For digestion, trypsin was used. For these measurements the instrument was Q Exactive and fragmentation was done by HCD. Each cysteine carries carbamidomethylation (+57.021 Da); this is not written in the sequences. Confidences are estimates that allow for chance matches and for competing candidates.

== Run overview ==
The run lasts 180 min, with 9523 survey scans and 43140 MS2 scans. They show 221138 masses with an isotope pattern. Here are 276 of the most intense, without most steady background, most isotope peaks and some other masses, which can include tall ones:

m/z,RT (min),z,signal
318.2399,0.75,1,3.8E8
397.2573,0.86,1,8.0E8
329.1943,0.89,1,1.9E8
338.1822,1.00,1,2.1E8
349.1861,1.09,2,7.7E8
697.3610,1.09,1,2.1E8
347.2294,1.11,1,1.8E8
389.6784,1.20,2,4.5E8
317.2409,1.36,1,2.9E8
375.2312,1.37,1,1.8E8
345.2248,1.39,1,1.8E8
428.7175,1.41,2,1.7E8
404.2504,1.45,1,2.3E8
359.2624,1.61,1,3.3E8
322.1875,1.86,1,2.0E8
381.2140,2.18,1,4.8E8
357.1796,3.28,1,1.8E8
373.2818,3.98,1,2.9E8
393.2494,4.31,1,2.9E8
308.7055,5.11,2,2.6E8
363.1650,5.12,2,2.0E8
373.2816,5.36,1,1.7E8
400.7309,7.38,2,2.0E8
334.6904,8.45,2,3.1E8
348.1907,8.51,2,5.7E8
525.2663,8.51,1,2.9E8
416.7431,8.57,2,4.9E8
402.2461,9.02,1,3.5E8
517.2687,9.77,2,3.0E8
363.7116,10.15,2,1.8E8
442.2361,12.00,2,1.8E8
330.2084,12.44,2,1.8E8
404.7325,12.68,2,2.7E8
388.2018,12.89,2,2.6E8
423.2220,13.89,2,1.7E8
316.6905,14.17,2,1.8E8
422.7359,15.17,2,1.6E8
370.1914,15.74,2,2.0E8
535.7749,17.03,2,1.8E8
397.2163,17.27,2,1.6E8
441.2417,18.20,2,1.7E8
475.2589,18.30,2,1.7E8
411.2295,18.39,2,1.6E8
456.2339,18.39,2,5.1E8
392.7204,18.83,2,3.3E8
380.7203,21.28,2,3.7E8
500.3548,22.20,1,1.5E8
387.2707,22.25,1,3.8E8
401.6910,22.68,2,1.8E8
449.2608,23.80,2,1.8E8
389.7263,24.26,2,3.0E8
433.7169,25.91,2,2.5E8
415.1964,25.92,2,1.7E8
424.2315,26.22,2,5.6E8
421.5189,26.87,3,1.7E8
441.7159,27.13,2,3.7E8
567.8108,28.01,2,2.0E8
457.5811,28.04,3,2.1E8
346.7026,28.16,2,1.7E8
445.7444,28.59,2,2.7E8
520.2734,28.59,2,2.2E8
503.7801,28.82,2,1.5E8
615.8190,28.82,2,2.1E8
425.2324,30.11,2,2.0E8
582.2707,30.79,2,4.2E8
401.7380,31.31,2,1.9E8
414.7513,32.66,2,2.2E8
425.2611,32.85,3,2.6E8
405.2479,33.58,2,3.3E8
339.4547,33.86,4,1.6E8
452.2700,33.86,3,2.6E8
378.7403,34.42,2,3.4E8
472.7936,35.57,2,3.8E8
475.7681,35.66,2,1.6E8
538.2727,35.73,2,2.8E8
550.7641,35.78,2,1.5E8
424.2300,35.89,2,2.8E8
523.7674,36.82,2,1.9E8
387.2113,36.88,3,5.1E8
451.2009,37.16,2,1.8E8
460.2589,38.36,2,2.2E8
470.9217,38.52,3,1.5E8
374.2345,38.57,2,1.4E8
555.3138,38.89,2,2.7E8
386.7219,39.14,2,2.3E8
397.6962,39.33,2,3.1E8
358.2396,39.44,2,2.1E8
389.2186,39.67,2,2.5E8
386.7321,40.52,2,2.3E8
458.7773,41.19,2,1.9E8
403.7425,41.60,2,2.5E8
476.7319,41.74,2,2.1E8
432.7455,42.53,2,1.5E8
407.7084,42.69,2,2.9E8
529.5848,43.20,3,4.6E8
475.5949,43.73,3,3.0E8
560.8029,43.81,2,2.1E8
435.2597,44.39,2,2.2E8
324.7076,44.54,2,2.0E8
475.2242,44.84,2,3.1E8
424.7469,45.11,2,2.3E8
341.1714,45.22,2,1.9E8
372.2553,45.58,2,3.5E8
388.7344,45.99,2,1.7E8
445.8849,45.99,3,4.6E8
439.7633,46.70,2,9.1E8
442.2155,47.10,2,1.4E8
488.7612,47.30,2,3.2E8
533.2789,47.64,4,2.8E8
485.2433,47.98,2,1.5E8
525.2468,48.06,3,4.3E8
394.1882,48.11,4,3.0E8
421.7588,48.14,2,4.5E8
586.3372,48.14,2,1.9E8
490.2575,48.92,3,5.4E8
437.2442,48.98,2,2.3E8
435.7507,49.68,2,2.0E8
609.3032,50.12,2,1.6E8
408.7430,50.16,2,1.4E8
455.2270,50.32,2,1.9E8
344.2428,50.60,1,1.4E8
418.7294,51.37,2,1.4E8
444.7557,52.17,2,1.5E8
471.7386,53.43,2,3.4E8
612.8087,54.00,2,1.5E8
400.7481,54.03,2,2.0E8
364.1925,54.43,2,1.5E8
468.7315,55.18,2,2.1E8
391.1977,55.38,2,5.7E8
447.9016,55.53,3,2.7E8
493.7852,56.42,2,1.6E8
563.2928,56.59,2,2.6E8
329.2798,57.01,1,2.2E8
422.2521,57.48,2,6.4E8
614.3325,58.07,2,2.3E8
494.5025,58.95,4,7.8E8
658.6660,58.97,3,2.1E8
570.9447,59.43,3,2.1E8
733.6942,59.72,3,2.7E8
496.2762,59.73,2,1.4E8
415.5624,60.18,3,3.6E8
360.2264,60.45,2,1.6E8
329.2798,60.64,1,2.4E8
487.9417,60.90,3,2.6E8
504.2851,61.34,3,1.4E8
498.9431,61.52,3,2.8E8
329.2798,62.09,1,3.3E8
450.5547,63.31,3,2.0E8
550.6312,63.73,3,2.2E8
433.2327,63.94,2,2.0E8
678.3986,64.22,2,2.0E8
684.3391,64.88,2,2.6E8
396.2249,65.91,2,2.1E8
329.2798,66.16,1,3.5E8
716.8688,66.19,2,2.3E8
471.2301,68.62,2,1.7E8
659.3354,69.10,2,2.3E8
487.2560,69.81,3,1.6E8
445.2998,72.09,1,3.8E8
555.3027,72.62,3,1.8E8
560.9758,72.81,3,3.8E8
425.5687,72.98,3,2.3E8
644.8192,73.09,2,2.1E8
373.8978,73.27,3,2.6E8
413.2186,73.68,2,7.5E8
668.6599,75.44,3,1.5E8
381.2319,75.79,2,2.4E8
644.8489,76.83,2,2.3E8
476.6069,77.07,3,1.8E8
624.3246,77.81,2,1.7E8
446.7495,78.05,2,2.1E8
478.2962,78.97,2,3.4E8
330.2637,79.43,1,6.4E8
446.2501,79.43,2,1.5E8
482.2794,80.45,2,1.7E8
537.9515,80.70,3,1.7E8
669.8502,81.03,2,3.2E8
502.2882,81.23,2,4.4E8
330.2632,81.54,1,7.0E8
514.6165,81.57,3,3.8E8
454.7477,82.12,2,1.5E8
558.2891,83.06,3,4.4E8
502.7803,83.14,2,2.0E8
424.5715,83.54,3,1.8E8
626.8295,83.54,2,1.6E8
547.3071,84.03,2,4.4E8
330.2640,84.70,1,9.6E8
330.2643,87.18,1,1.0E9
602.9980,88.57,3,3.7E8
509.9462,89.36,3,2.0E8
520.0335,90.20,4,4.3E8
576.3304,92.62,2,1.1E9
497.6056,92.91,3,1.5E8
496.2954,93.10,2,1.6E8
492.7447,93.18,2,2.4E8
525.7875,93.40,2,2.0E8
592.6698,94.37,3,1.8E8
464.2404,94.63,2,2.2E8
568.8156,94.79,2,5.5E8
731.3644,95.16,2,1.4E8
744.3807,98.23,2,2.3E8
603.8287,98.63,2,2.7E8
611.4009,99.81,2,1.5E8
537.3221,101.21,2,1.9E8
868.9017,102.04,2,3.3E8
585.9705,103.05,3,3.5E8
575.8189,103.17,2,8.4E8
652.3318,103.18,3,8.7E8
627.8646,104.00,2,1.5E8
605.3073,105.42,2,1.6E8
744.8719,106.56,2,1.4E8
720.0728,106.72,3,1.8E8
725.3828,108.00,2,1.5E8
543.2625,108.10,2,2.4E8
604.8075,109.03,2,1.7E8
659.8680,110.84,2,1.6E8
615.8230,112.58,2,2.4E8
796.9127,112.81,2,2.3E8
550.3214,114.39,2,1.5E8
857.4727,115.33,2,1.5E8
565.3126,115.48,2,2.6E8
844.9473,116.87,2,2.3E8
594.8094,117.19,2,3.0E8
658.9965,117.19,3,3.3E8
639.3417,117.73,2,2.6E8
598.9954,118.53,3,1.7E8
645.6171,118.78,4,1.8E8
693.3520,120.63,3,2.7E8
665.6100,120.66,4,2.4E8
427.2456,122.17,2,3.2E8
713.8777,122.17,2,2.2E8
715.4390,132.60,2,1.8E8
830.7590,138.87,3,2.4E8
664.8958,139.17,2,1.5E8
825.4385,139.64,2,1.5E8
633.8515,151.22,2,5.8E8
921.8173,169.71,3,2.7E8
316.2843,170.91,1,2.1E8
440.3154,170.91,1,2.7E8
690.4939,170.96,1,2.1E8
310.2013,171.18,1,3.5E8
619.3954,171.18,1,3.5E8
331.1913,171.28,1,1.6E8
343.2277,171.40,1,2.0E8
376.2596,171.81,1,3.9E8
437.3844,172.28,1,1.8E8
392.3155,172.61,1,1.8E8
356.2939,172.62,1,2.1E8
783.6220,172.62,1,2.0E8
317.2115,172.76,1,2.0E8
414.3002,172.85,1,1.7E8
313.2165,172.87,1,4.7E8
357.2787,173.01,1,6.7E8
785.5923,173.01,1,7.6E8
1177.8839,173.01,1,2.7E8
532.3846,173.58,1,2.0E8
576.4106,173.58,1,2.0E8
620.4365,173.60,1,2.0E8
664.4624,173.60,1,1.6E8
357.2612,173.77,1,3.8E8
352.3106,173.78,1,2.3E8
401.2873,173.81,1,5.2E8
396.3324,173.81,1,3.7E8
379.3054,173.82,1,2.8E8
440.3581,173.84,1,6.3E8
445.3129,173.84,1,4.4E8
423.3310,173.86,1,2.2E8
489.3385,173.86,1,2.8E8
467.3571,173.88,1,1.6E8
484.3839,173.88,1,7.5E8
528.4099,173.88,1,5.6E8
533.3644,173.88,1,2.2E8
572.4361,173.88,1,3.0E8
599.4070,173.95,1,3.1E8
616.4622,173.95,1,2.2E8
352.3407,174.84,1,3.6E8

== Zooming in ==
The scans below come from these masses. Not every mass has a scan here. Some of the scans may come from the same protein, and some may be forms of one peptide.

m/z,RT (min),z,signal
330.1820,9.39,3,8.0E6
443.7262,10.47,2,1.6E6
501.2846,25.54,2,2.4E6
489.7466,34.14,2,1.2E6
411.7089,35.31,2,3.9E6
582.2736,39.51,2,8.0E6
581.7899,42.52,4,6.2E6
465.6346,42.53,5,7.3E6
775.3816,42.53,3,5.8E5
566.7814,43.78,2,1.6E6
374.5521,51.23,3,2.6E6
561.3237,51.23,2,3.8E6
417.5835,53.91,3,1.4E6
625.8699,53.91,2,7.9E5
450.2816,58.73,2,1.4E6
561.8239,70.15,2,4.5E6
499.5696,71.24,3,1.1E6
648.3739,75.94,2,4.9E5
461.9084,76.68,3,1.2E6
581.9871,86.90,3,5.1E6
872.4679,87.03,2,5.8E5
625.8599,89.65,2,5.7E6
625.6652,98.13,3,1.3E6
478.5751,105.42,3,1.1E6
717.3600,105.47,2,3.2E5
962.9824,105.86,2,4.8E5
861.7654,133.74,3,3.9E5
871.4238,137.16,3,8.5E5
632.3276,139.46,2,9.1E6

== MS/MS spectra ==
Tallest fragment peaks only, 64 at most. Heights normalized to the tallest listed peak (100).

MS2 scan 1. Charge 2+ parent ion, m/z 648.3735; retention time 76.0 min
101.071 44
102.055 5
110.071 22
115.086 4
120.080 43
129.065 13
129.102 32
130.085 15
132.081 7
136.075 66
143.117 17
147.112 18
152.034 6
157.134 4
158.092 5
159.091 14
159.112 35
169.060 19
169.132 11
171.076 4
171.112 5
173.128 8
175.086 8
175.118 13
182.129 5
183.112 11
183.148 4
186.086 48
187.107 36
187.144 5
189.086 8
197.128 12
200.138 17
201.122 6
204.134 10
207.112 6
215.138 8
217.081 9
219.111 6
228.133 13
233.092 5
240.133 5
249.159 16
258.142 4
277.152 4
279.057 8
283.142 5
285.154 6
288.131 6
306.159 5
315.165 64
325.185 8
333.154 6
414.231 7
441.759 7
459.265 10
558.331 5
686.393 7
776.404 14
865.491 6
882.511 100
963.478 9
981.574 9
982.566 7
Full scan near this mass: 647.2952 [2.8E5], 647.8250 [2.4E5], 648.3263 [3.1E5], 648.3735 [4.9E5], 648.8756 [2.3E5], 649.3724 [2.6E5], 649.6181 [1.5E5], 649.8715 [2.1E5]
Candidate: SVQVPVQVGGGLR
Confidence in the match: confident
Competing matches: none found
Fragment matches:
- y9, 882.511
- b3, 315.165
- imm Q, 101.071
- b2, 187.107
- a2, 159.112
- GGL internal, 228.133
- y1, 175.118
- y5, 459.265
- y10, 981.574
- QVP internal, 325.185
- y9^2, 441.759
- y7, 686.393
- b4, 414.231
- QVG internal, 285.154
- y9-NH3, 865.491
- y6, 558.331
- y1-NH3, 158.092

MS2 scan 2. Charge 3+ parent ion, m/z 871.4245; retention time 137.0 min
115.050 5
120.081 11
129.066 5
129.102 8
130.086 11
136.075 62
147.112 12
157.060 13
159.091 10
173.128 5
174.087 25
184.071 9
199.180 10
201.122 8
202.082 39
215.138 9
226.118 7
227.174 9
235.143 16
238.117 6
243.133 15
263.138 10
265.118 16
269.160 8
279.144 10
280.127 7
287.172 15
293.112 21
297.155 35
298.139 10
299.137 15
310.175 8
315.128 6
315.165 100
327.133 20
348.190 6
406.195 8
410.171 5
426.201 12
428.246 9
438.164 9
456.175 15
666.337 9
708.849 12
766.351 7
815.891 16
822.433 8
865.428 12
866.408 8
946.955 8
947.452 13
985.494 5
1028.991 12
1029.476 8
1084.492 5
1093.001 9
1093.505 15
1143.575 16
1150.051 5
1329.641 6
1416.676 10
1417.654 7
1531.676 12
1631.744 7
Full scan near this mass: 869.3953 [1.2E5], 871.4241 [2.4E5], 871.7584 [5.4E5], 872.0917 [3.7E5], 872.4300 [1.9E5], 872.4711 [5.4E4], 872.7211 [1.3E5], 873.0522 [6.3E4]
Candidate: NSLIEYYVVDSWGTYRPTGTYK
Confidence in the match: confident
Competing matches: none found
Fragment matches:
- b3, 315.165
- imm Y, 136.075
- b2, 202.082
- b3-H2O, 297.155
- a2, 174.087
- EY internal, 293.112
- YY internal, 327.133
- YV-CO internal, 235.143
- y14^2, 815.891
- y10, 1143.575
- TY internal, 265.118
- EYY internal, 456.175
- y18^2 13C, 1093.505
- IE internal, 243.133
- YY-CO internal, 299.137
- a3, 287.172
- y16^2 13C, 947.452
- y15^2, 865.428
- y1, 147.112
- y12^2, 708.849
- YYV internal, 426.201
- y13, 1531.676
- y1-NH3, 130.086
- y12, 1416.676
- b3-NH3, 298.139
- imm W, 159.091
- YV internal, 263.138
- LI-CO internal, 199.180
- LI internal, 227.174
- y6, 666.337
- b4, 428.246
- y18^2, 1093.001
- b2-H2O, 184.071
- IE-CO internal, 215.138
- EYY-H2O internal, 438.164
- y1-H2O, 129.102
- b7-NH3, 866.408
- y16^2, 946.955
- IEY internal, 406.195
- y7, 822.433
- y2, 310.175
- SL internal, 201.122
- y13^2, 766.351
- y11, 1329.641
- SL-CO internal, 173.128
- y18-NH3^2, 1084.492
- y8, 985.494

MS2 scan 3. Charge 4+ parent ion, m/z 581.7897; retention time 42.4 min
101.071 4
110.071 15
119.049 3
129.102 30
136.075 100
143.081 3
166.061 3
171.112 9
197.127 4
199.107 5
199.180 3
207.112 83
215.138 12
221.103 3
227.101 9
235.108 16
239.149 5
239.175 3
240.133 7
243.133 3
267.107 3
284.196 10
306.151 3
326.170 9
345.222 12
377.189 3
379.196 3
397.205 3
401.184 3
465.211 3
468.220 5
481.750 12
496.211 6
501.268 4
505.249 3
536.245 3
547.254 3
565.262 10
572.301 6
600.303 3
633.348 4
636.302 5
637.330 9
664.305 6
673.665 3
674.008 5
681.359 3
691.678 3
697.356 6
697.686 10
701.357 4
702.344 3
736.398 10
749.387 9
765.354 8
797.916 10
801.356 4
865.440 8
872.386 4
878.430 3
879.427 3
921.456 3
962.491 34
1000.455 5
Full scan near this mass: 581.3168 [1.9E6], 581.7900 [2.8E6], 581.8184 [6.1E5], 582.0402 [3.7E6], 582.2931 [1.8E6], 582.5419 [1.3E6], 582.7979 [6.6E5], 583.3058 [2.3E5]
Candidate: AYAGTEHPHAAQKPEVYELRG
Confidence in the match: probable
Competing matches: none found
Fragment matches:
- imm Y, 136.075
- a2, 207.112
- y8, 962.491
- b2, 235.108
- imm H, 110.071
- EL-CO internal, 215.138
- y3, 345.222
- y8^2, 481.750
- y6, 736.398
- y19^3 13C, 697.686
- y14^2, 797.916
- PEV internal, 326.170
- y5, 637.330
- PE internal, 227.101
- y13^2, 749.387
- y7, 865.440
- y19^3, 697.356
- PE-CO internal, 199.107
- PHAAQK internal, 633.348
- imm Q, 101.071
- EH internal, 267.107
- TEHP internal, 465.211
- EL internal, 243.133
- PHAAQ internal, 505.249
- y18^3, 673.665
- AA internal, 143.081

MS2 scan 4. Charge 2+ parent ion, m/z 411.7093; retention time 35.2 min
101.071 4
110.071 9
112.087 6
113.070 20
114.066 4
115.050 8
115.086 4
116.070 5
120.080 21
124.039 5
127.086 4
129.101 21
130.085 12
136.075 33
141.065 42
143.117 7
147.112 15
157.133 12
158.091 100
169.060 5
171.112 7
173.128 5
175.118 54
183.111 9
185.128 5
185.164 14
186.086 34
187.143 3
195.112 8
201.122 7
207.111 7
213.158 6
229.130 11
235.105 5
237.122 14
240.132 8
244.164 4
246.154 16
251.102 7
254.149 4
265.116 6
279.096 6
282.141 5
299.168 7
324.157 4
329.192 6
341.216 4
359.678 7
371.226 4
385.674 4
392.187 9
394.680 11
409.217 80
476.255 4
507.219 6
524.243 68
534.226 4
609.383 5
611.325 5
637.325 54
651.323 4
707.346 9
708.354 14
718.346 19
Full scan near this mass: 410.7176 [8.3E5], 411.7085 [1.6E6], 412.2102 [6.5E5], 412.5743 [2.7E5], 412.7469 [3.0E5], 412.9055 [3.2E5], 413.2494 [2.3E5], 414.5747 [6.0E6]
Candidate: NALDYAR
Confidence in the match: confident
Competing matches: none found
Fragment matches:
- a2, 158.091
- y3, 409.217
- y4, 524.243
- y5, 637.325
- y1, 175.118
- b2, 186.086
- imm Y, 136.075
- y2, 246.154
- AL-CO internal, 157.133
- y2-NH3, 229.130
- y3-NH3, 392.187
- YA-CO internal, 207.111
- b3, 299.168
- DY-CO internal, 251.102
- imm R-NH3, 112.087
- DY internal, 279.096
- y4-NH3, 507.219
- YA internal, 235.105
- b2-NH3, 169.060
- b3-NH3, 282.141
- AL internal, 185.128

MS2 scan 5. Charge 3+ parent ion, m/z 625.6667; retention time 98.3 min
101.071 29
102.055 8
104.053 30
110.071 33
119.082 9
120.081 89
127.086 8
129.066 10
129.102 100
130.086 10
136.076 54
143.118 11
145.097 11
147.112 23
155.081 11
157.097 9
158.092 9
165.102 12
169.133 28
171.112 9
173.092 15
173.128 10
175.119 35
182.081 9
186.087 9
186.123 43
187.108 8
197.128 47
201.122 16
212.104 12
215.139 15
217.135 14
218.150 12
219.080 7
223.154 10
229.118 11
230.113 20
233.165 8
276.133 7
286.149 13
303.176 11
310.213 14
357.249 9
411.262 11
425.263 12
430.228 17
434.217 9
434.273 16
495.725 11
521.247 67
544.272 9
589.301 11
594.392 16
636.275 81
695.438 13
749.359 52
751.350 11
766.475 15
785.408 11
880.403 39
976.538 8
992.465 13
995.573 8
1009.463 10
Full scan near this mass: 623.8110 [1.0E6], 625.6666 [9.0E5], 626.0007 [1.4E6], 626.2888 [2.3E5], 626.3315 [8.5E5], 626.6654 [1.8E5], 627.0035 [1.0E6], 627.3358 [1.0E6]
Candidate: VGKPVITATQMLDSMQR
Confidence in the match: confident
Competing matches: none found
Fragment matches:
- a2, 129.102
- y5, 636.275
- y4, 521.247
- y6, 749.359
- PV internal, 197.128
- GK internal, 186.123
- y7, 880.403
- y1, 175.119
- imm M, 104.053
- imm Q, 101.071
- PV-CO internal, 169.133
- TQ internal, 230.113
- b6, 594.392
- b9^2, 434.273
- LD-CO internal, 201.122
- b8, 766.475
- IT internal, 215.139
- TA internal, 173.092
- PVI internal, 310.213
- y2-NH3, 286.149
- b7, 695.438
- TQ-H2O internal, 212.104
- b9-H2O^2, 425.263
- LD internal, 229.118
- TA-CO internal, 145.097
- y8-H2O^2, 495.725
- TA-H2O internal, 155.081
- y2, 303.176
- y3, 434.217
- y1-NH3, 158.092
- b2, 157.097
- b10, 995.573
- SM internal, 219.080

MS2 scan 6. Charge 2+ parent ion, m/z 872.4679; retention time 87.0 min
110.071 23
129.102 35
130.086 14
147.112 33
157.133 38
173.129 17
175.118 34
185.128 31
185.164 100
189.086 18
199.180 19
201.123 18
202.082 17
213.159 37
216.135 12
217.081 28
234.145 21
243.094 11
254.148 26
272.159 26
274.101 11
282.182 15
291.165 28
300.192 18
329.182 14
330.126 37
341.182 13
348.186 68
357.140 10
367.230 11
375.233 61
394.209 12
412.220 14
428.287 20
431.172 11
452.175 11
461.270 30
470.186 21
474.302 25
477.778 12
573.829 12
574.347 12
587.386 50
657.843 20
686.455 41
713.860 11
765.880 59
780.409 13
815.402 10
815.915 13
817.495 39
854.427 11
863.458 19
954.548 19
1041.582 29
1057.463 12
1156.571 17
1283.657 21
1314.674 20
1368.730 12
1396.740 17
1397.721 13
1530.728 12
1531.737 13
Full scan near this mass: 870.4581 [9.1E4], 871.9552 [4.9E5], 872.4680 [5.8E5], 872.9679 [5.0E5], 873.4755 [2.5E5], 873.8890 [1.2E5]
Candidate: ALSNPDRPFTAIIGGSK
Confidence in the match: confident
Competing matches: none found
Fragment matches:
- y4, 348.186
- a2, 157.133
- y1-H2O, 129.102
- y1, 147.112
- b2, 185.128
- y5, 461.270
- y3, 291.165
- b3, 272.159
- b3-H2O, 254.148
- y2, 234.145
- b12, 1283.657
- prec-H2O^2, 863.458
- GGS internal, 202.082
- b13, 1396.740
- LSNP internal, 412.220
- y1-NH3, 130.086
- y15^2, 780.409
- y6, 574.347
- y2-H2O, 216.135
- y11^2, 573.829

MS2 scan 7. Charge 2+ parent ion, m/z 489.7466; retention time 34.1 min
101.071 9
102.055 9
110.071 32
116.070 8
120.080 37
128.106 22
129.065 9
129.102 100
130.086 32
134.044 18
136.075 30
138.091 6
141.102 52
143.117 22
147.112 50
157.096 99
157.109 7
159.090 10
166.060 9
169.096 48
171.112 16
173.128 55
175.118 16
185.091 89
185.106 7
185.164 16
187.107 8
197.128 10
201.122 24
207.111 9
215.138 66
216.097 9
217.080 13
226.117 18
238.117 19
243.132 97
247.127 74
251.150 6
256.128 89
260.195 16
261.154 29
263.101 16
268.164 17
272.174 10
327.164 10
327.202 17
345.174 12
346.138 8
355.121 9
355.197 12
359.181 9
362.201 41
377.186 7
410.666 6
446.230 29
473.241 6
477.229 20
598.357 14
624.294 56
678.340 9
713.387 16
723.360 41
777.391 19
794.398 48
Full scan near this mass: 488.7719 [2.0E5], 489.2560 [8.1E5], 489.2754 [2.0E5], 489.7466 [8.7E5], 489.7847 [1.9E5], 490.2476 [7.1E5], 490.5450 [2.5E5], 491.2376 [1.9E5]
Candidate: SPAVFDTNK
Confidence in the match: confident
Competing matches: none found
Fragment matches:
- y1-H2O, 129.102
- a2, 157.096
- b3, 256.128
- b2, 185.091
- y5, 624.294
- PA-CO internal, 141.102
- y1, 147.112
- PA internal, 169.096
- y7, 794.398
- y6, 723.360
- y3, 362.201
- imm F, 120.080
- y1-NH3, 130.086
- y2, 261.154
- y8^2, 446.230
- AV-CO internal, 143.117
- y4, 477.229
- b3-H2O, 238.117
- a4, 327.202
- PAV internal, 268.164
- AV internal, 171.112
- FD internal, 263.101
- DT internal, 217.080
- b4, 355.197
- y3-NH3, 345.174
- TN internal, 216.097

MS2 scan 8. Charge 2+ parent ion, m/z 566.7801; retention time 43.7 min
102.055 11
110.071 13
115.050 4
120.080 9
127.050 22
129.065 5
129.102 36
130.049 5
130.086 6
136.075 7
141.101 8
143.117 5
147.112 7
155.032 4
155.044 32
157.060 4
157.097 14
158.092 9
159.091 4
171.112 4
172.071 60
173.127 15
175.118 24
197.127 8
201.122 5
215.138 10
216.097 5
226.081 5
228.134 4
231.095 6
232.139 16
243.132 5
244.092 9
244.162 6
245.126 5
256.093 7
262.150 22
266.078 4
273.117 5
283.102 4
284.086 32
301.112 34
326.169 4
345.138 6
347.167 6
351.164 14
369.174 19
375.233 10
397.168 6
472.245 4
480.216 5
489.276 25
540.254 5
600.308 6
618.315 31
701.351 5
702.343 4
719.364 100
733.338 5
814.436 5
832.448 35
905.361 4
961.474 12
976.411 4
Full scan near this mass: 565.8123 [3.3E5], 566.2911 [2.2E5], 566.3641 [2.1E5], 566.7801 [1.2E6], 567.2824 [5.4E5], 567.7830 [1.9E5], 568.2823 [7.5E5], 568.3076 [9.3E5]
Candidate: GNELTENISR
Confidence in the match: confident
Competing matches: none found
Fragment matches:
- y6, 719.364
- b2, 172.071
- y7, 832.448
- b3, 301.112
- b2-NH3, 155.044
- b3-NH3, 284.086
- y5, 618.315
- y4, 489.276
- y1, 175.118
- y2, 262.150
- IS-CO internal, 173.127
- imm E, 102.055
- LT internal, 215.138
- y3, 375.233
- NE internal, 244.092
- y1-NH3, 158.092
- LT-H2O internal, 197.127
- TE internal, 231.095
- b4-NH3, 397.168
- y5-H2O, 600.308
- TEN internal, 345.138
- a3, 273.117
- NE-CO internal, 216.097
- y6-H2O, 701.351
- IS internal, 201.122
- EL internal, 243.132
- y7-H2O, 814.436
- NE-H2O internal, 226.081
- y2-NH3, 245.126
- y4-NH3, 472.245
- y6-NH3, 702.343
- NI internal, 228.134
- b3-H2O, 283.102

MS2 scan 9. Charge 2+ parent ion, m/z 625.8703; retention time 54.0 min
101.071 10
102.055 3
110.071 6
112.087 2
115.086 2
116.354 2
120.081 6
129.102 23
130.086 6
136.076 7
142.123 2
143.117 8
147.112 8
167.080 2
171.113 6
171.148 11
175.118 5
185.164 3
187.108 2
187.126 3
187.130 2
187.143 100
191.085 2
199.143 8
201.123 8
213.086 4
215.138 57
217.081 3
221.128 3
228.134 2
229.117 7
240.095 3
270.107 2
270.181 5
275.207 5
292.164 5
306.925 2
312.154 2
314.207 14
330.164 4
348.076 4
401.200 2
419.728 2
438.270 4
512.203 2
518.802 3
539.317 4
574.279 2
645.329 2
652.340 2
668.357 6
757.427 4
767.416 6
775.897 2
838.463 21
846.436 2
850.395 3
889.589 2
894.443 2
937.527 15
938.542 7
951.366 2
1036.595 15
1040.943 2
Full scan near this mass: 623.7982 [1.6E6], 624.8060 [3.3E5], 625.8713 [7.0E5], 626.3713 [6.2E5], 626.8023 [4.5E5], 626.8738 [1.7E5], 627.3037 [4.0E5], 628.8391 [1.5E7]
Candidate: TIVVAVETYKK
Confidence in the match: confident
Competing matches: none found
Fragment matches:
- a2, 187.143
- b2, 215.138
- y1-H2O, 129.102
- y7, 838.463
- y8, 937.527
- y9, 1036.595
- b3, 314.207
- VV-CO internal, 171.148
- y1, 147.112
- VE-CO internal, 201.123
- VV internal, 199.143
- VA-CO internal, 143.117
- imm Y, 136.076
- VE internal, 229.117
- y5, 668.357
- y1-NH3, 130.086
- y6, 767.416
- VA internal, 171.113
- y2, 275.207
- YK internal, 292.164
- VVA internal, 270.181
- y3, 438.270
- y4, 539.317
- VET internal, 330.164
- imm E, 102.055
- y9^2, 518.802
- AVET internal, 401.200
- VET-H2O internal, 312.154

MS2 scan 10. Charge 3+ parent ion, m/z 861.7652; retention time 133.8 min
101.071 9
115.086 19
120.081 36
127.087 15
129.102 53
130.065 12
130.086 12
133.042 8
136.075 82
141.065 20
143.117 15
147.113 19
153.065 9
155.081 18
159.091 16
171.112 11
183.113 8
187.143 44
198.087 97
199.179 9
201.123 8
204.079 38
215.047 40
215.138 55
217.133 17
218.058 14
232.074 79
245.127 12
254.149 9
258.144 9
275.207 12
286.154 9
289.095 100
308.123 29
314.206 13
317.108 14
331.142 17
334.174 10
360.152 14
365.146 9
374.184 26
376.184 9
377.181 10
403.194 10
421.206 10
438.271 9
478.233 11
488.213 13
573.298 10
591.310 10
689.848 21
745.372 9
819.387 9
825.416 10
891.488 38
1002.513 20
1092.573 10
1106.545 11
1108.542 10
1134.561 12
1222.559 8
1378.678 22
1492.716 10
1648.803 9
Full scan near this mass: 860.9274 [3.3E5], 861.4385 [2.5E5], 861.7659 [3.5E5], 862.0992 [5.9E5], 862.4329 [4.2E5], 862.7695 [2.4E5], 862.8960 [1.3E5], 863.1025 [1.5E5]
Candidate: ACGISGYLLGVNPFDQPGVEAYKK
Confidence in the match: probable
Competing matches: none found
Fragment matches:
- b3, 289.095
- imm Y, 136.075
- b2, 232.074
- y1-H2O, 129.102
- a2, 204.079
- y8, 891.488
- imm F, 120.081
- SGY internal, 308.123
- y12, 1378.678
- y12^2, 689.848
- y9-NH3, 1002.513
- y1, 147.113
- CGI internal, 331.142
- PFD internal, 360.152
- PFDQ internal, 488.213
- y1-NH3, 130.086
- y10, 1134.561
- y2, 275.207
- ISGY internal, 421.206
- GYL internal, 334.174
- y13, 1492.716
- GIS internal, 258.144
- y3, 438.271
- PGV internal, 254.149
- y15, 1648.803
- imm Q, 101.071
- imm C(cam), 133.042

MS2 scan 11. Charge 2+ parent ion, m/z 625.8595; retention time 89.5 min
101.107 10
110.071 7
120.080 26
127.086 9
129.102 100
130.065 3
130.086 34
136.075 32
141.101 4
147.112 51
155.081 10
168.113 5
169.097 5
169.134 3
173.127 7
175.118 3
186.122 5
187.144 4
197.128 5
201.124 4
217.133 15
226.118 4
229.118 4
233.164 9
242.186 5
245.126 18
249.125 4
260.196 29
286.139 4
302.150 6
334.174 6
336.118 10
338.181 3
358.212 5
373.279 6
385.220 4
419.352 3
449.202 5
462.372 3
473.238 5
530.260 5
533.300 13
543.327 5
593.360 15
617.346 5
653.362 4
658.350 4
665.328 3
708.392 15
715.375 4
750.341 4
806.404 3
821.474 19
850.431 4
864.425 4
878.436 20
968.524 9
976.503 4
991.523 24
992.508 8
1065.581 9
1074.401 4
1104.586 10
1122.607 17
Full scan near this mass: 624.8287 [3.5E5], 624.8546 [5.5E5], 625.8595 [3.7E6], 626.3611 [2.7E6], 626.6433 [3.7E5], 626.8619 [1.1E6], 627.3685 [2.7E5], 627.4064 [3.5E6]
Candidate: no reliable match

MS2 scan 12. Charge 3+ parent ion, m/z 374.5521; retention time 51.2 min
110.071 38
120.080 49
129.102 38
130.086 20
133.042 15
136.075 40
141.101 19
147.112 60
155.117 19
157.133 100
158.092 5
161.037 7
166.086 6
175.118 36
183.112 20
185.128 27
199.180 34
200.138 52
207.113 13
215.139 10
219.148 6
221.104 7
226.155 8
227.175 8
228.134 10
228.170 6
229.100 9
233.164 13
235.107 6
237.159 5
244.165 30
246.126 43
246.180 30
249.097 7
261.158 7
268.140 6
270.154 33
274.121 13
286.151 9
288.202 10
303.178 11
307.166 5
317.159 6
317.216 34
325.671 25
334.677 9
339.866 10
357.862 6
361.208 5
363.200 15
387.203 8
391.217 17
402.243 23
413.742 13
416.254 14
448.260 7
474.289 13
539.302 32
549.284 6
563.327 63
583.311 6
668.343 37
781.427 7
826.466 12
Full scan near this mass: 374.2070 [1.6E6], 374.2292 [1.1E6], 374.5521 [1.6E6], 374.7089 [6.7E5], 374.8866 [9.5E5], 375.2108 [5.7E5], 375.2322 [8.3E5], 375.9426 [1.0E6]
Candidate: NILIEHNLR
Confidence in the match: confident
Competing matches: none found
Fragment matches:
- a2, 200.138
- imm H, 110.071
- y5, 668.343
- y1, 175.118
- y4^2, 270.154
- y4, 539.302
- y5-H2O^2, 325.671
- y3, 402.243
- y6^2, 391.217
- b2, 228.134
- y2, 288.202
- y5^2, 334.677
- y6, 781.427
- y1-NH3, 158.092

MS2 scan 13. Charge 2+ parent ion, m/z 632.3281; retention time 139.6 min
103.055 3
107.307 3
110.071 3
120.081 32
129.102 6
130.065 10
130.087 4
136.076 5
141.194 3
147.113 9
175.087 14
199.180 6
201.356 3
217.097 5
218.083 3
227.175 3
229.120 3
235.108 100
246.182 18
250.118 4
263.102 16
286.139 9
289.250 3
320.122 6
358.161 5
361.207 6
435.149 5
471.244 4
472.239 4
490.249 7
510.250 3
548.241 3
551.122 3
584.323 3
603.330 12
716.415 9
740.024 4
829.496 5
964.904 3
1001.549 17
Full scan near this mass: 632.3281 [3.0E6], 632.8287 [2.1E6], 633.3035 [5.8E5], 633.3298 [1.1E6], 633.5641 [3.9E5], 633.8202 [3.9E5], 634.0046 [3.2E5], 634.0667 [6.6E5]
Candidate: DFGDLLLEDVK
Confidence in the match: confident
Competing matches: none found
Fragment matches:
- a2, 235.108
- imm F, 120.081
- y2, 246.182
- y9, 1001.549
- b2, 263.102
- y5, 603.330
- GDL internal, 286.139
- y6, 716.415
- y1, 147.113
- y4, 490.249
- LL-CO internal, 199.180
- y1-H2O, 129.102
- b3, 320.122
- y3, 361.207
- y7, 829.496
- b4, 435.149
- LED internal, 358.161
- y4-H2O, 472.239
- LLED internal, 471.244
- y1-NH3, 130.087
- b5, 548.241
- DL internal, 229.120
- LL internal, 227.175

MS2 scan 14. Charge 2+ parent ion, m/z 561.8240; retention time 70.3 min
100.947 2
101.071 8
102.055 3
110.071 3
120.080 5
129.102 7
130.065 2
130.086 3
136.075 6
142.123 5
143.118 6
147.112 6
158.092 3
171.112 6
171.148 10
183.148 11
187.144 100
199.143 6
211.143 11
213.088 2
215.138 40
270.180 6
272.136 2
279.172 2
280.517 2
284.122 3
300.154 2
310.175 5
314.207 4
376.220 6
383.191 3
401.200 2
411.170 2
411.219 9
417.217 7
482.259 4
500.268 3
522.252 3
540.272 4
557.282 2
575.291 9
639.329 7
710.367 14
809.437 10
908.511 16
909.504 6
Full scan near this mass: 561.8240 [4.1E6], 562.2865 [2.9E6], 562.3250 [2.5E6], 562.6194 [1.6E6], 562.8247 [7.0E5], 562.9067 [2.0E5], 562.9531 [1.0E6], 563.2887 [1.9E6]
Compared with scan 9, the neutral mass is about 128.09 Da lighter. Recurring here: scan 9's b2, b3 and y1. Moved by the same mass: scan 9's y3 to 310.175 (y2 here), y4 to 411.219 (y3 here), y5 to 540.272 (y4 here), y6 to 639.329 (y5 here), y7 to 710.367 (y6 here).
Candidate: TIVVAVETYK
Confidence in the match: confident
Competing matches: none found
Fragment matches:
- a2, 187.144
- b2, 215.138
- y8, 908.511
- y6, 710.367
- y7, 809.437
- VV-CO internal, 171.148
- y3, 411.219
- y1-H2O, 129.102
- y5, 639.329
- VA internal, 171.112
- VA-CO internal, 143.118
- VVA internal, 270.180
- imm Y, 136.075
- VV internal, 199.143
- y1, 147.112
- y2, 310.175
- y4, 540.272
- b3, 314.207
- imm E, 102.055
- y4-H2O, 522.252
- y1-NH3, 130.086
- AVET internal, 401.200
- AVE internal, 300.154

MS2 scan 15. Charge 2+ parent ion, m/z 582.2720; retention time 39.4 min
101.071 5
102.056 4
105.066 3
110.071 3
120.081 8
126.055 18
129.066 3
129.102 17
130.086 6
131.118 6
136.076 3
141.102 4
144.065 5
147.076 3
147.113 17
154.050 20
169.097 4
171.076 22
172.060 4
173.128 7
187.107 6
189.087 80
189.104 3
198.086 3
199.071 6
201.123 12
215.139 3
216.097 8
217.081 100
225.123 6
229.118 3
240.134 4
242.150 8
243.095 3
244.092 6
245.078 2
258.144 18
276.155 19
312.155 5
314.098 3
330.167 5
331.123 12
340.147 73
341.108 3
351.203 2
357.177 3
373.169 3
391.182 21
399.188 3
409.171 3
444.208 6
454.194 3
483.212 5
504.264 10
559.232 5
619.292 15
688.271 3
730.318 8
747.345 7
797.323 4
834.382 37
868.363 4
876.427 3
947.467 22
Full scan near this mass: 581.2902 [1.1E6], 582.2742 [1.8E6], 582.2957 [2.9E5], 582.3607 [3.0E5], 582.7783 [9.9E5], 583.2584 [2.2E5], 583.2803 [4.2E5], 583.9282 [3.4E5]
Candidate: SELSQDIDEK
Confidence in the match: confident
Competing matches: none found
Fragment matches:
- b2, 217.081
- a2, 189.087
- y7, 834.382
- y8, 947.467
- y3, 391.182
- y2, 276.155
- y2-H2O, 258.144
- y1-H2O, 129.102
- y1, 147.113
- y5, 619.292
- SQD internal, 331.123
- LS internal, 201.123
- y4, 504.264
- SQ internal, 216.097
- y6-NH3, 730.318
- LS-CO internal, 173.128
- y6, 747.345
- b2-H2O, 199.071
- y1-NH3, 130.086
- LSQD internal, 444.208
- QD internal, 244.092
- b3, 330.167
- imm Q, 101.071
- b3-H2O, 312.155
- imm E, 102.056
- DI internal, 229.118
- SQ-H2O internal, 198.086
- y3-H2O, 373.169
- b4-H2O, 399.188
- QDI internal, 357.177
- DE internal, 245.078

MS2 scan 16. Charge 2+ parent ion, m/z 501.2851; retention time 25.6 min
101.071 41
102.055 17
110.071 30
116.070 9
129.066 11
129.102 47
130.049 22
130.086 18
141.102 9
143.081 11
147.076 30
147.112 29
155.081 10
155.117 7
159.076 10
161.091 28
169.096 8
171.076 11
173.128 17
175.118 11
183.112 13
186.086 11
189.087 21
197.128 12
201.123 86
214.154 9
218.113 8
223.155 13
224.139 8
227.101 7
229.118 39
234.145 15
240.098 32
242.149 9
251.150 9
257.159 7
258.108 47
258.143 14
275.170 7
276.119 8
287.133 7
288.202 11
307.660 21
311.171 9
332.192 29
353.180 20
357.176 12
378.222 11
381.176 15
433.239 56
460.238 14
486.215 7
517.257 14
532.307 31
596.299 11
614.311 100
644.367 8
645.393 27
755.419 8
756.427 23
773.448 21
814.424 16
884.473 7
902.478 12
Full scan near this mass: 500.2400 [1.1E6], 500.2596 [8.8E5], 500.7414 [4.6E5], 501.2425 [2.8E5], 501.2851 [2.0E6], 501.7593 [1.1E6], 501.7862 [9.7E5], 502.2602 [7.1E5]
Candidate: unidentified

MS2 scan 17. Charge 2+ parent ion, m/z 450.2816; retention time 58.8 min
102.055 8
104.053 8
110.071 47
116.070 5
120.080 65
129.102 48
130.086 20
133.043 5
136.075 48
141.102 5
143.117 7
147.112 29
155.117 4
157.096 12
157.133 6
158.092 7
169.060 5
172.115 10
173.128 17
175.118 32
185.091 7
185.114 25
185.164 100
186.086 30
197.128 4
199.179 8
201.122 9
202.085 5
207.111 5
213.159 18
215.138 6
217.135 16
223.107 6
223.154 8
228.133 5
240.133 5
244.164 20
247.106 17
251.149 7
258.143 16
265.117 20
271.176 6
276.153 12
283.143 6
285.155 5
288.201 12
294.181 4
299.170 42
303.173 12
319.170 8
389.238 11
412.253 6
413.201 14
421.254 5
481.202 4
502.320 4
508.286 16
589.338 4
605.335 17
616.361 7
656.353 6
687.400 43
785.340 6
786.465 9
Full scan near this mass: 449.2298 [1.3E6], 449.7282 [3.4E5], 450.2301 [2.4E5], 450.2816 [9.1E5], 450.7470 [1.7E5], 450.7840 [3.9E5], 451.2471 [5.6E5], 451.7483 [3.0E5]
Candidate: LVANLIEK
Confidence in the match: confident
Competing matches: none found
Fragment matches:
- a2, 185.164
- y1-H2O, 129.102
- y6, 687.400
- ANL internal, 299.170
- y1, 147.112
- y1-NH3, 130.086
- b2, 213.159
- y2-H2O, 258.143
- y2, 276.153
- y3, 389.238
- y7, 786.465
- imm E, 102.055
- y5, 616.361
- ANLI internal, 412.253
- VAN internal, 285.155
- y4, 502.320

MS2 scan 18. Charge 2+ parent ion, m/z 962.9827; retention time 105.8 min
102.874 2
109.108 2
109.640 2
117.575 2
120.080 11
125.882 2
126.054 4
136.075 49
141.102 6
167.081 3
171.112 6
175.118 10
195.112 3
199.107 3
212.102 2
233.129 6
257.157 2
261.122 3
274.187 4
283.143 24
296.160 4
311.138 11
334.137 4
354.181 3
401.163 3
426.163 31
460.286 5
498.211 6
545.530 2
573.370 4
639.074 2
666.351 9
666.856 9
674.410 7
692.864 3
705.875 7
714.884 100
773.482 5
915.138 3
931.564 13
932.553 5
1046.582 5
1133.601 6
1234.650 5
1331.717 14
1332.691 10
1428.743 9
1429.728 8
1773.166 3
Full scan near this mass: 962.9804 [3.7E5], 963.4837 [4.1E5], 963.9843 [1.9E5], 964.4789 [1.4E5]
Candidate: YFDAPPTSDGTVTLSVVR
Confidence in the match: confident
Competing matches: none found
Fragment matches:
- y14^2, 714.884
- imm Y, 136.075
- b3, 426.163
- a2, 283.143
- y13, 1331.717
- y9, 931.564
- imm F, 120.080
- b2, 311.138
- y1, 175.118
- y13^2 13C, 666.856
- y13^2, 666.351
- y14, 1428.743
- y6, 674.410
- y14-H2O^2, 705.875
- PT-CO internal, 171.112
- y11, 1133.601
- y7, 773.482
- y4, 460.286
- y10, 1046.582
- y12, 1234.650
- FDA internal, 334.137
- PPT internal, 296.160
- y5, 573.370
- y2, 274.187
- PP internal, 195.112
- PT internal, 199.107
- PTSD internal, 401.163
- y2-NH3, 257.157

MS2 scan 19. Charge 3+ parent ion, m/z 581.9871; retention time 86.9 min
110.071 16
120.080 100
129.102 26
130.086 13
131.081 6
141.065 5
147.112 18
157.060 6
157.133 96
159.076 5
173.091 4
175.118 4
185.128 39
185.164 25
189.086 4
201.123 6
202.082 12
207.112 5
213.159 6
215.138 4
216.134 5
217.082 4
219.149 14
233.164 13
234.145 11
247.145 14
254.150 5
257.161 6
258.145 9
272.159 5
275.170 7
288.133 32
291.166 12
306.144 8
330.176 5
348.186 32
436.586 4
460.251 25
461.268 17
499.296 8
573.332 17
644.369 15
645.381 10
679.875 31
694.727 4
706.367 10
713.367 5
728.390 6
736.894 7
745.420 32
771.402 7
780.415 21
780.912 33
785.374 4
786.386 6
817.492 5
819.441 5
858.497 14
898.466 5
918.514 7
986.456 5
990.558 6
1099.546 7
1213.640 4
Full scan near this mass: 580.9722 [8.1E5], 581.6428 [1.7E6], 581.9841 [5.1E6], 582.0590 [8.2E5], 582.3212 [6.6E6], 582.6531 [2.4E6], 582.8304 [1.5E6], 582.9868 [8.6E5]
Same neutral mass as scan 6, at another charge and at about the same time. Shared peaks include scan 6's b2, b3, y1, y2, y3, y4, y5 and y15^2.
Candidate: ALSNPDRPFTAIIGGSK
Confidence in the match: confident
Competing matches: none found
Fragment matches:
- imm F, 120.080
- a2, 157.133
- b2, 185.128
- y15^2 13C, 780.912
- y4, 348.186
- y13^2, 679.875
- y1-H2O, 129.102
- y15^2, 780.415
- y1, 147.112
- y5, 461.268
- y1-NH3, 130.086
- y3, 291.166
- SN internal, 202.082
- y2, 234.145
- y7, 645.381
- y15-H2O^2, 771.402
- b10, 1099.546
- y14^2, 736.894
- y14-NH3^2, 728.390
- y10, 990.558
- LS internal, 201.123
- b3, 272.159
- y2-H2O, 216.134
- b3-H2O, 254.150
- y4-H2O, 330.176
- TA internal, 173.091

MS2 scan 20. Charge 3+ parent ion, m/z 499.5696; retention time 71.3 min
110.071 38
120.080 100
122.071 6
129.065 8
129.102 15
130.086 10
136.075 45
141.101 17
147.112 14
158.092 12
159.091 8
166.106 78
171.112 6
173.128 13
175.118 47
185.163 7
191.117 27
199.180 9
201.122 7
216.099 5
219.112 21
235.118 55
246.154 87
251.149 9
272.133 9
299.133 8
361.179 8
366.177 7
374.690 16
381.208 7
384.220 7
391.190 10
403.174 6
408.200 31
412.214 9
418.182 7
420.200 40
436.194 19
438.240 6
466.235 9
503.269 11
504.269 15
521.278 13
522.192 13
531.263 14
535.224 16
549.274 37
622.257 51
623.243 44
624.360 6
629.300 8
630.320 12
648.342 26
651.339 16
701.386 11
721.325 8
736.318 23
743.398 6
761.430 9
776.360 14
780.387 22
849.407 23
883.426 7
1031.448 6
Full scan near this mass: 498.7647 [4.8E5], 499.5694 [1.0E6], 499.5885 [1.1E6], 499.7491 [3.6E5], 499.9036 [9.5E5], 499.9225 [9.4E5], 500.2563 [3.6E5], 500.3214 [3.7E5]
Candidate: TNLHYFVSDMNR
Confidence in the match: confident
Competing matches: none found
Fragment matches:
- imm F, 120.080
- y5, 622.257
- y1, 175.118
- imm Y, 136.075
- y3, 420.200
- imm H, 110.071
- y4, 535.224
- b6, 776.360
- y1-NH3, 158.092
- b4, 466.235
- y2-NH3, 272.133
- b5, 629.300
- y6, 721.325
- y8, 1031.448
- a4, 438.240
- y3-NH3, 403.174
- b2, 216.099

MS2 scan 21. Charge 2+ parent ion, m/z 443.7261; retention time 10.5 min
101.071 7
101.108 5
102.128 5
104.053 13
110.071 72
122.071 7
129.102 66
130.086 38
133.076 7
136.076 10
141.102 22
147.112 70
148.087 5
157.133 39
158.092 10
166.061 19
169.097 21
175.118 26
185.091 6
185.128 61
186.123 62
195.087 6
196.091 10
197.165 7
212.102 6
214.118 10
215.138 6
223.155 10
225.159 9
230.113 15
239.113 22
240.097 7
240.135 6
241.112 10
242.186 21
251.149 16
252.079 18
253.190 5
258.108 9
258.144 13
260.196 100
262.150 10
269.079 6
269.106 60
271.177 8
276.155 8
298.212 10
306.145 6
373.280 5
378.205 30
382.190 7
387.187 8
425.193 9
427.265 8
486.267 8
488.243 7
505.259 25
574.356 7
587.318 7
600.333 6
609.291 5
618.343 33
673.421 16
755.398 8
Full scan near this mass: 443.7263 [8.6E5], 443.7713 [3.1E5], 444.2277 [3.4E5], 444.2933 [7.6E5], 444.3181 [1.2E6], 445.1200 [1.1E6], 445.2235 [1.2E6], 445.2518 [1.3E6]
Candidate: MHLTQEK
Confidence in the match: likely
Competing matches: none found
Fragment matches:
- imm H, 110.071
- y1, 147.112
- y1-H2O, 129.102
- b2, 269.106
- y1-NH3, 130.086
- y5, 618.343
- y6^2, 378.205
- y4, 505.259
- y2-H2O, 258.144
- imm M, 104.053
- a2, 241.112
- y3-NH3, 387.187
- y2, 276.155
- y6, 755.398
- b3, 382.190
- imm Q, 101.071
- y5-H2O, 600.333
- imm K, 101.108

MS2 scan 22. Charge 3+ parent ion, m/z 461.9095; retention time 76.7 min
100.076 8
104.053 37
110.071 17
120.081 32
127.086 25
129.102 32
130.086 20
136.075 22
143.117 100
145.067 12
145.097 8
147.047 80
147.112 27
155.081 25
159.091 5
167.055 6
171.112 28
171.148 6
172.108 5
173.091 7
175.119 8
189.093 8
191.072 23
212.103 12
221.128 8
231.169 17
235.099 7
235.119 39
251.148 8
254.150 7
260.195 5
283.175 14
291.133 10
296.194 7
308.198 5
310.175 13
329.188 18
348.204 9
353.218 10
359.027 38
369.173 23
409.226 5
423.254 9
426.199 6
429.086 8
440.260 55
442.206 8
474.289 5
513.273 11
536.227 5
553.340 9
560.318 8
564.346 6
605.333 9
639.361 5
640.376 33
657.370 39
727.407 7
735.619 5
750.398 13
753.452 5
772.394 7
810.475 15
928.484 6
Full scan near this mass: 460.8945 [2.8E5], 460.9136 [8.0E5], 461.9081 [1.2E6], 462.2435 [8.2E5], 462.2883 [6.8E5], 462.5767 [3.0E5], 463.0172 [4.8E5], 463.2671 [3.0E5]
Candidate: GLMGPGVDPHLYK
Confidence in the match: confident
Competing matches: none found
Fragment matches:
- a2, 143.117
- y5, 657.370
- imm M, 104.053
- y1-H2O, 129.102
- b2, 171.112
- y1, 147.112
- PGVD internal, 369.173
- imm Y, 136.075
- y1-NH3, 130.086
- y5^2, 329.188
- imm H, 110.071
- y2, 310.175
- GPG internal, 212.103
- y9^2, 513.273
- PHL internal, 348.204
- y3, 423.254
- y4, 560.318
- y6, 772.394
- PGV internal, 254.150
- y8, 928.484

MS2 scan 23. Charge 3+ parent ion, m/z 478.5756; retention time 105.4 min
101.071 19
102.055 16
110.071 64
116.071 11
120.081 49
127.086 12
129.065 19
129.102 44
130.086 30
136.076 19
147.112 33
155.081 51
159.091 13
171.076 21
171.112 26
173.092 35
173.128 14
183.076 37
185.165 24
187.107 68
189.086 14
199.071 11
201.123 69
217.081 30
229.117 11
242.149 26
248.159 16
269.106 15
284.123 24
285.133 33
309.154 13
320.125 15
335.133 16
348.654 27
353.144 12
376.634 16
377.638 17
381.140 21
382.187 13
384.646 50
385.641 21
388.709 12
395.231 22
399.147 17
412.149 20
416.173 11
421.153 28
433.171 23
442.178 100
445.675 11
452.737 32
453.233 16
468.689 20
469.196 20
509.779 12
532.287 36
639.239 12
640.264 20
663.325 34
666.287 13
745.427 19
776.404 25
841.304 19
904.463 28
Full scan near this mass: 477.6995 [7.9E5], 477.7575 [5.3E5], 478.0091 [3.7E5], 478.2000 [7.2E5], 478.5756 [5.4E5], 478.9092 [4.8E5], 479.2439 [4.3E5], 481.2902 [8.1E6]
Candidate: EATDLGALMHFTK
Confidence in the match: confident
Competing matches: none found
Fragment matches:
- imm H, 110.071
- imm F, 120.081
- y1-H2O, 129.102
- b2-H2O, 183.076
- y4, 532.287
- a2, 173.092
- y5, 663.325
- y1, 147.112
- y8^2, 452.737
- y1-NH3, 130.086
- y8, 904.463
- LGA internal, 242.149
- y6, 776.404
- b3-H2O, 284.123
- y3, 395.231
- b4-H2O, 399.147
- a1, 102.055
- y2, 248.159
- LMH internal, 382.187
- y6^2, 388.709
- y2-NH3^2, 116.071
- MHF internal, 416.173

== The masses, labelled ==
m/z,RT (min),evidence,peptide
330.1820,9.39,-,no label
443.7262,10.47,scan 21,MHLTQEK (uncertain)
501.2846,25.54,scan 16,no label
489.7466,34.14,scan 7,SPAVFDTNK
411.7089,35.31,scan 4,NALDYAR
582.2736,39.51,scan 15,SELSQDIDEK
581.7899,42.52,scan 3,AYAGTEHPHAAQKPEVYELRG
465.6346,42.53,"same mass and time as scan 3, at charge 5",AYAGTEHPHAAQKPEVYELRG
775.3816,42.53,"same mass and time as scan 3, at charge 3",AYAGTEHPHAAQKPEVYELRG
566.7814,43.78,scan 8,GNELTENISR
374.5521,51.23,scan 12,NILIEHNLR
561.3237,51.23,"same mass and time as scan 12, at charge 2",NILIEHNLR
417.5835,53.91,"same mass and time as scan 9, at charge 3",TIVVAVETYKK
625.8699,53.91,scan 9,TIVVAVETYKK
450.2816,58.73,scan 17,LVANLIEK
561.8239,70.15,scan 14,TIVVAVETYK
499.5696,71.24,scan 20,TNLHYFVSDMNR
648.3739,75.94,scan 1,SVQVPVQVGGGLR
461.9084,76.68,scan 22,GLMGPGVDPHLYK
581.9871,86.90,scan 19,ALSNPDRPFTAIIGGSK
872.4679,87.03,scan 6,ALSNPDRPFTAIIGGSK
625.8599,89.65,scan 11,no label
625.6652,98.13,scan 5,VGKPVITATQMLDSMQR
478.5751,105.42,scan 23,EATDLGALMHFTK
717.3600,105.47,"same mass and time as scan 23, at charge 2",EATDLGALMHFTK
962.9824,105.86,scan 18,YFDAPPTSDGTVTLSVVR
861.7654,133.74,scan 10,ACGISGYLLGVNPFDQPGVEAYKK
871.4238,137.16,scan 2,NSLIEYYVVDSWGTYRPTGTYK
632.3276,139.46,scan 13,DFGDLLLEDVK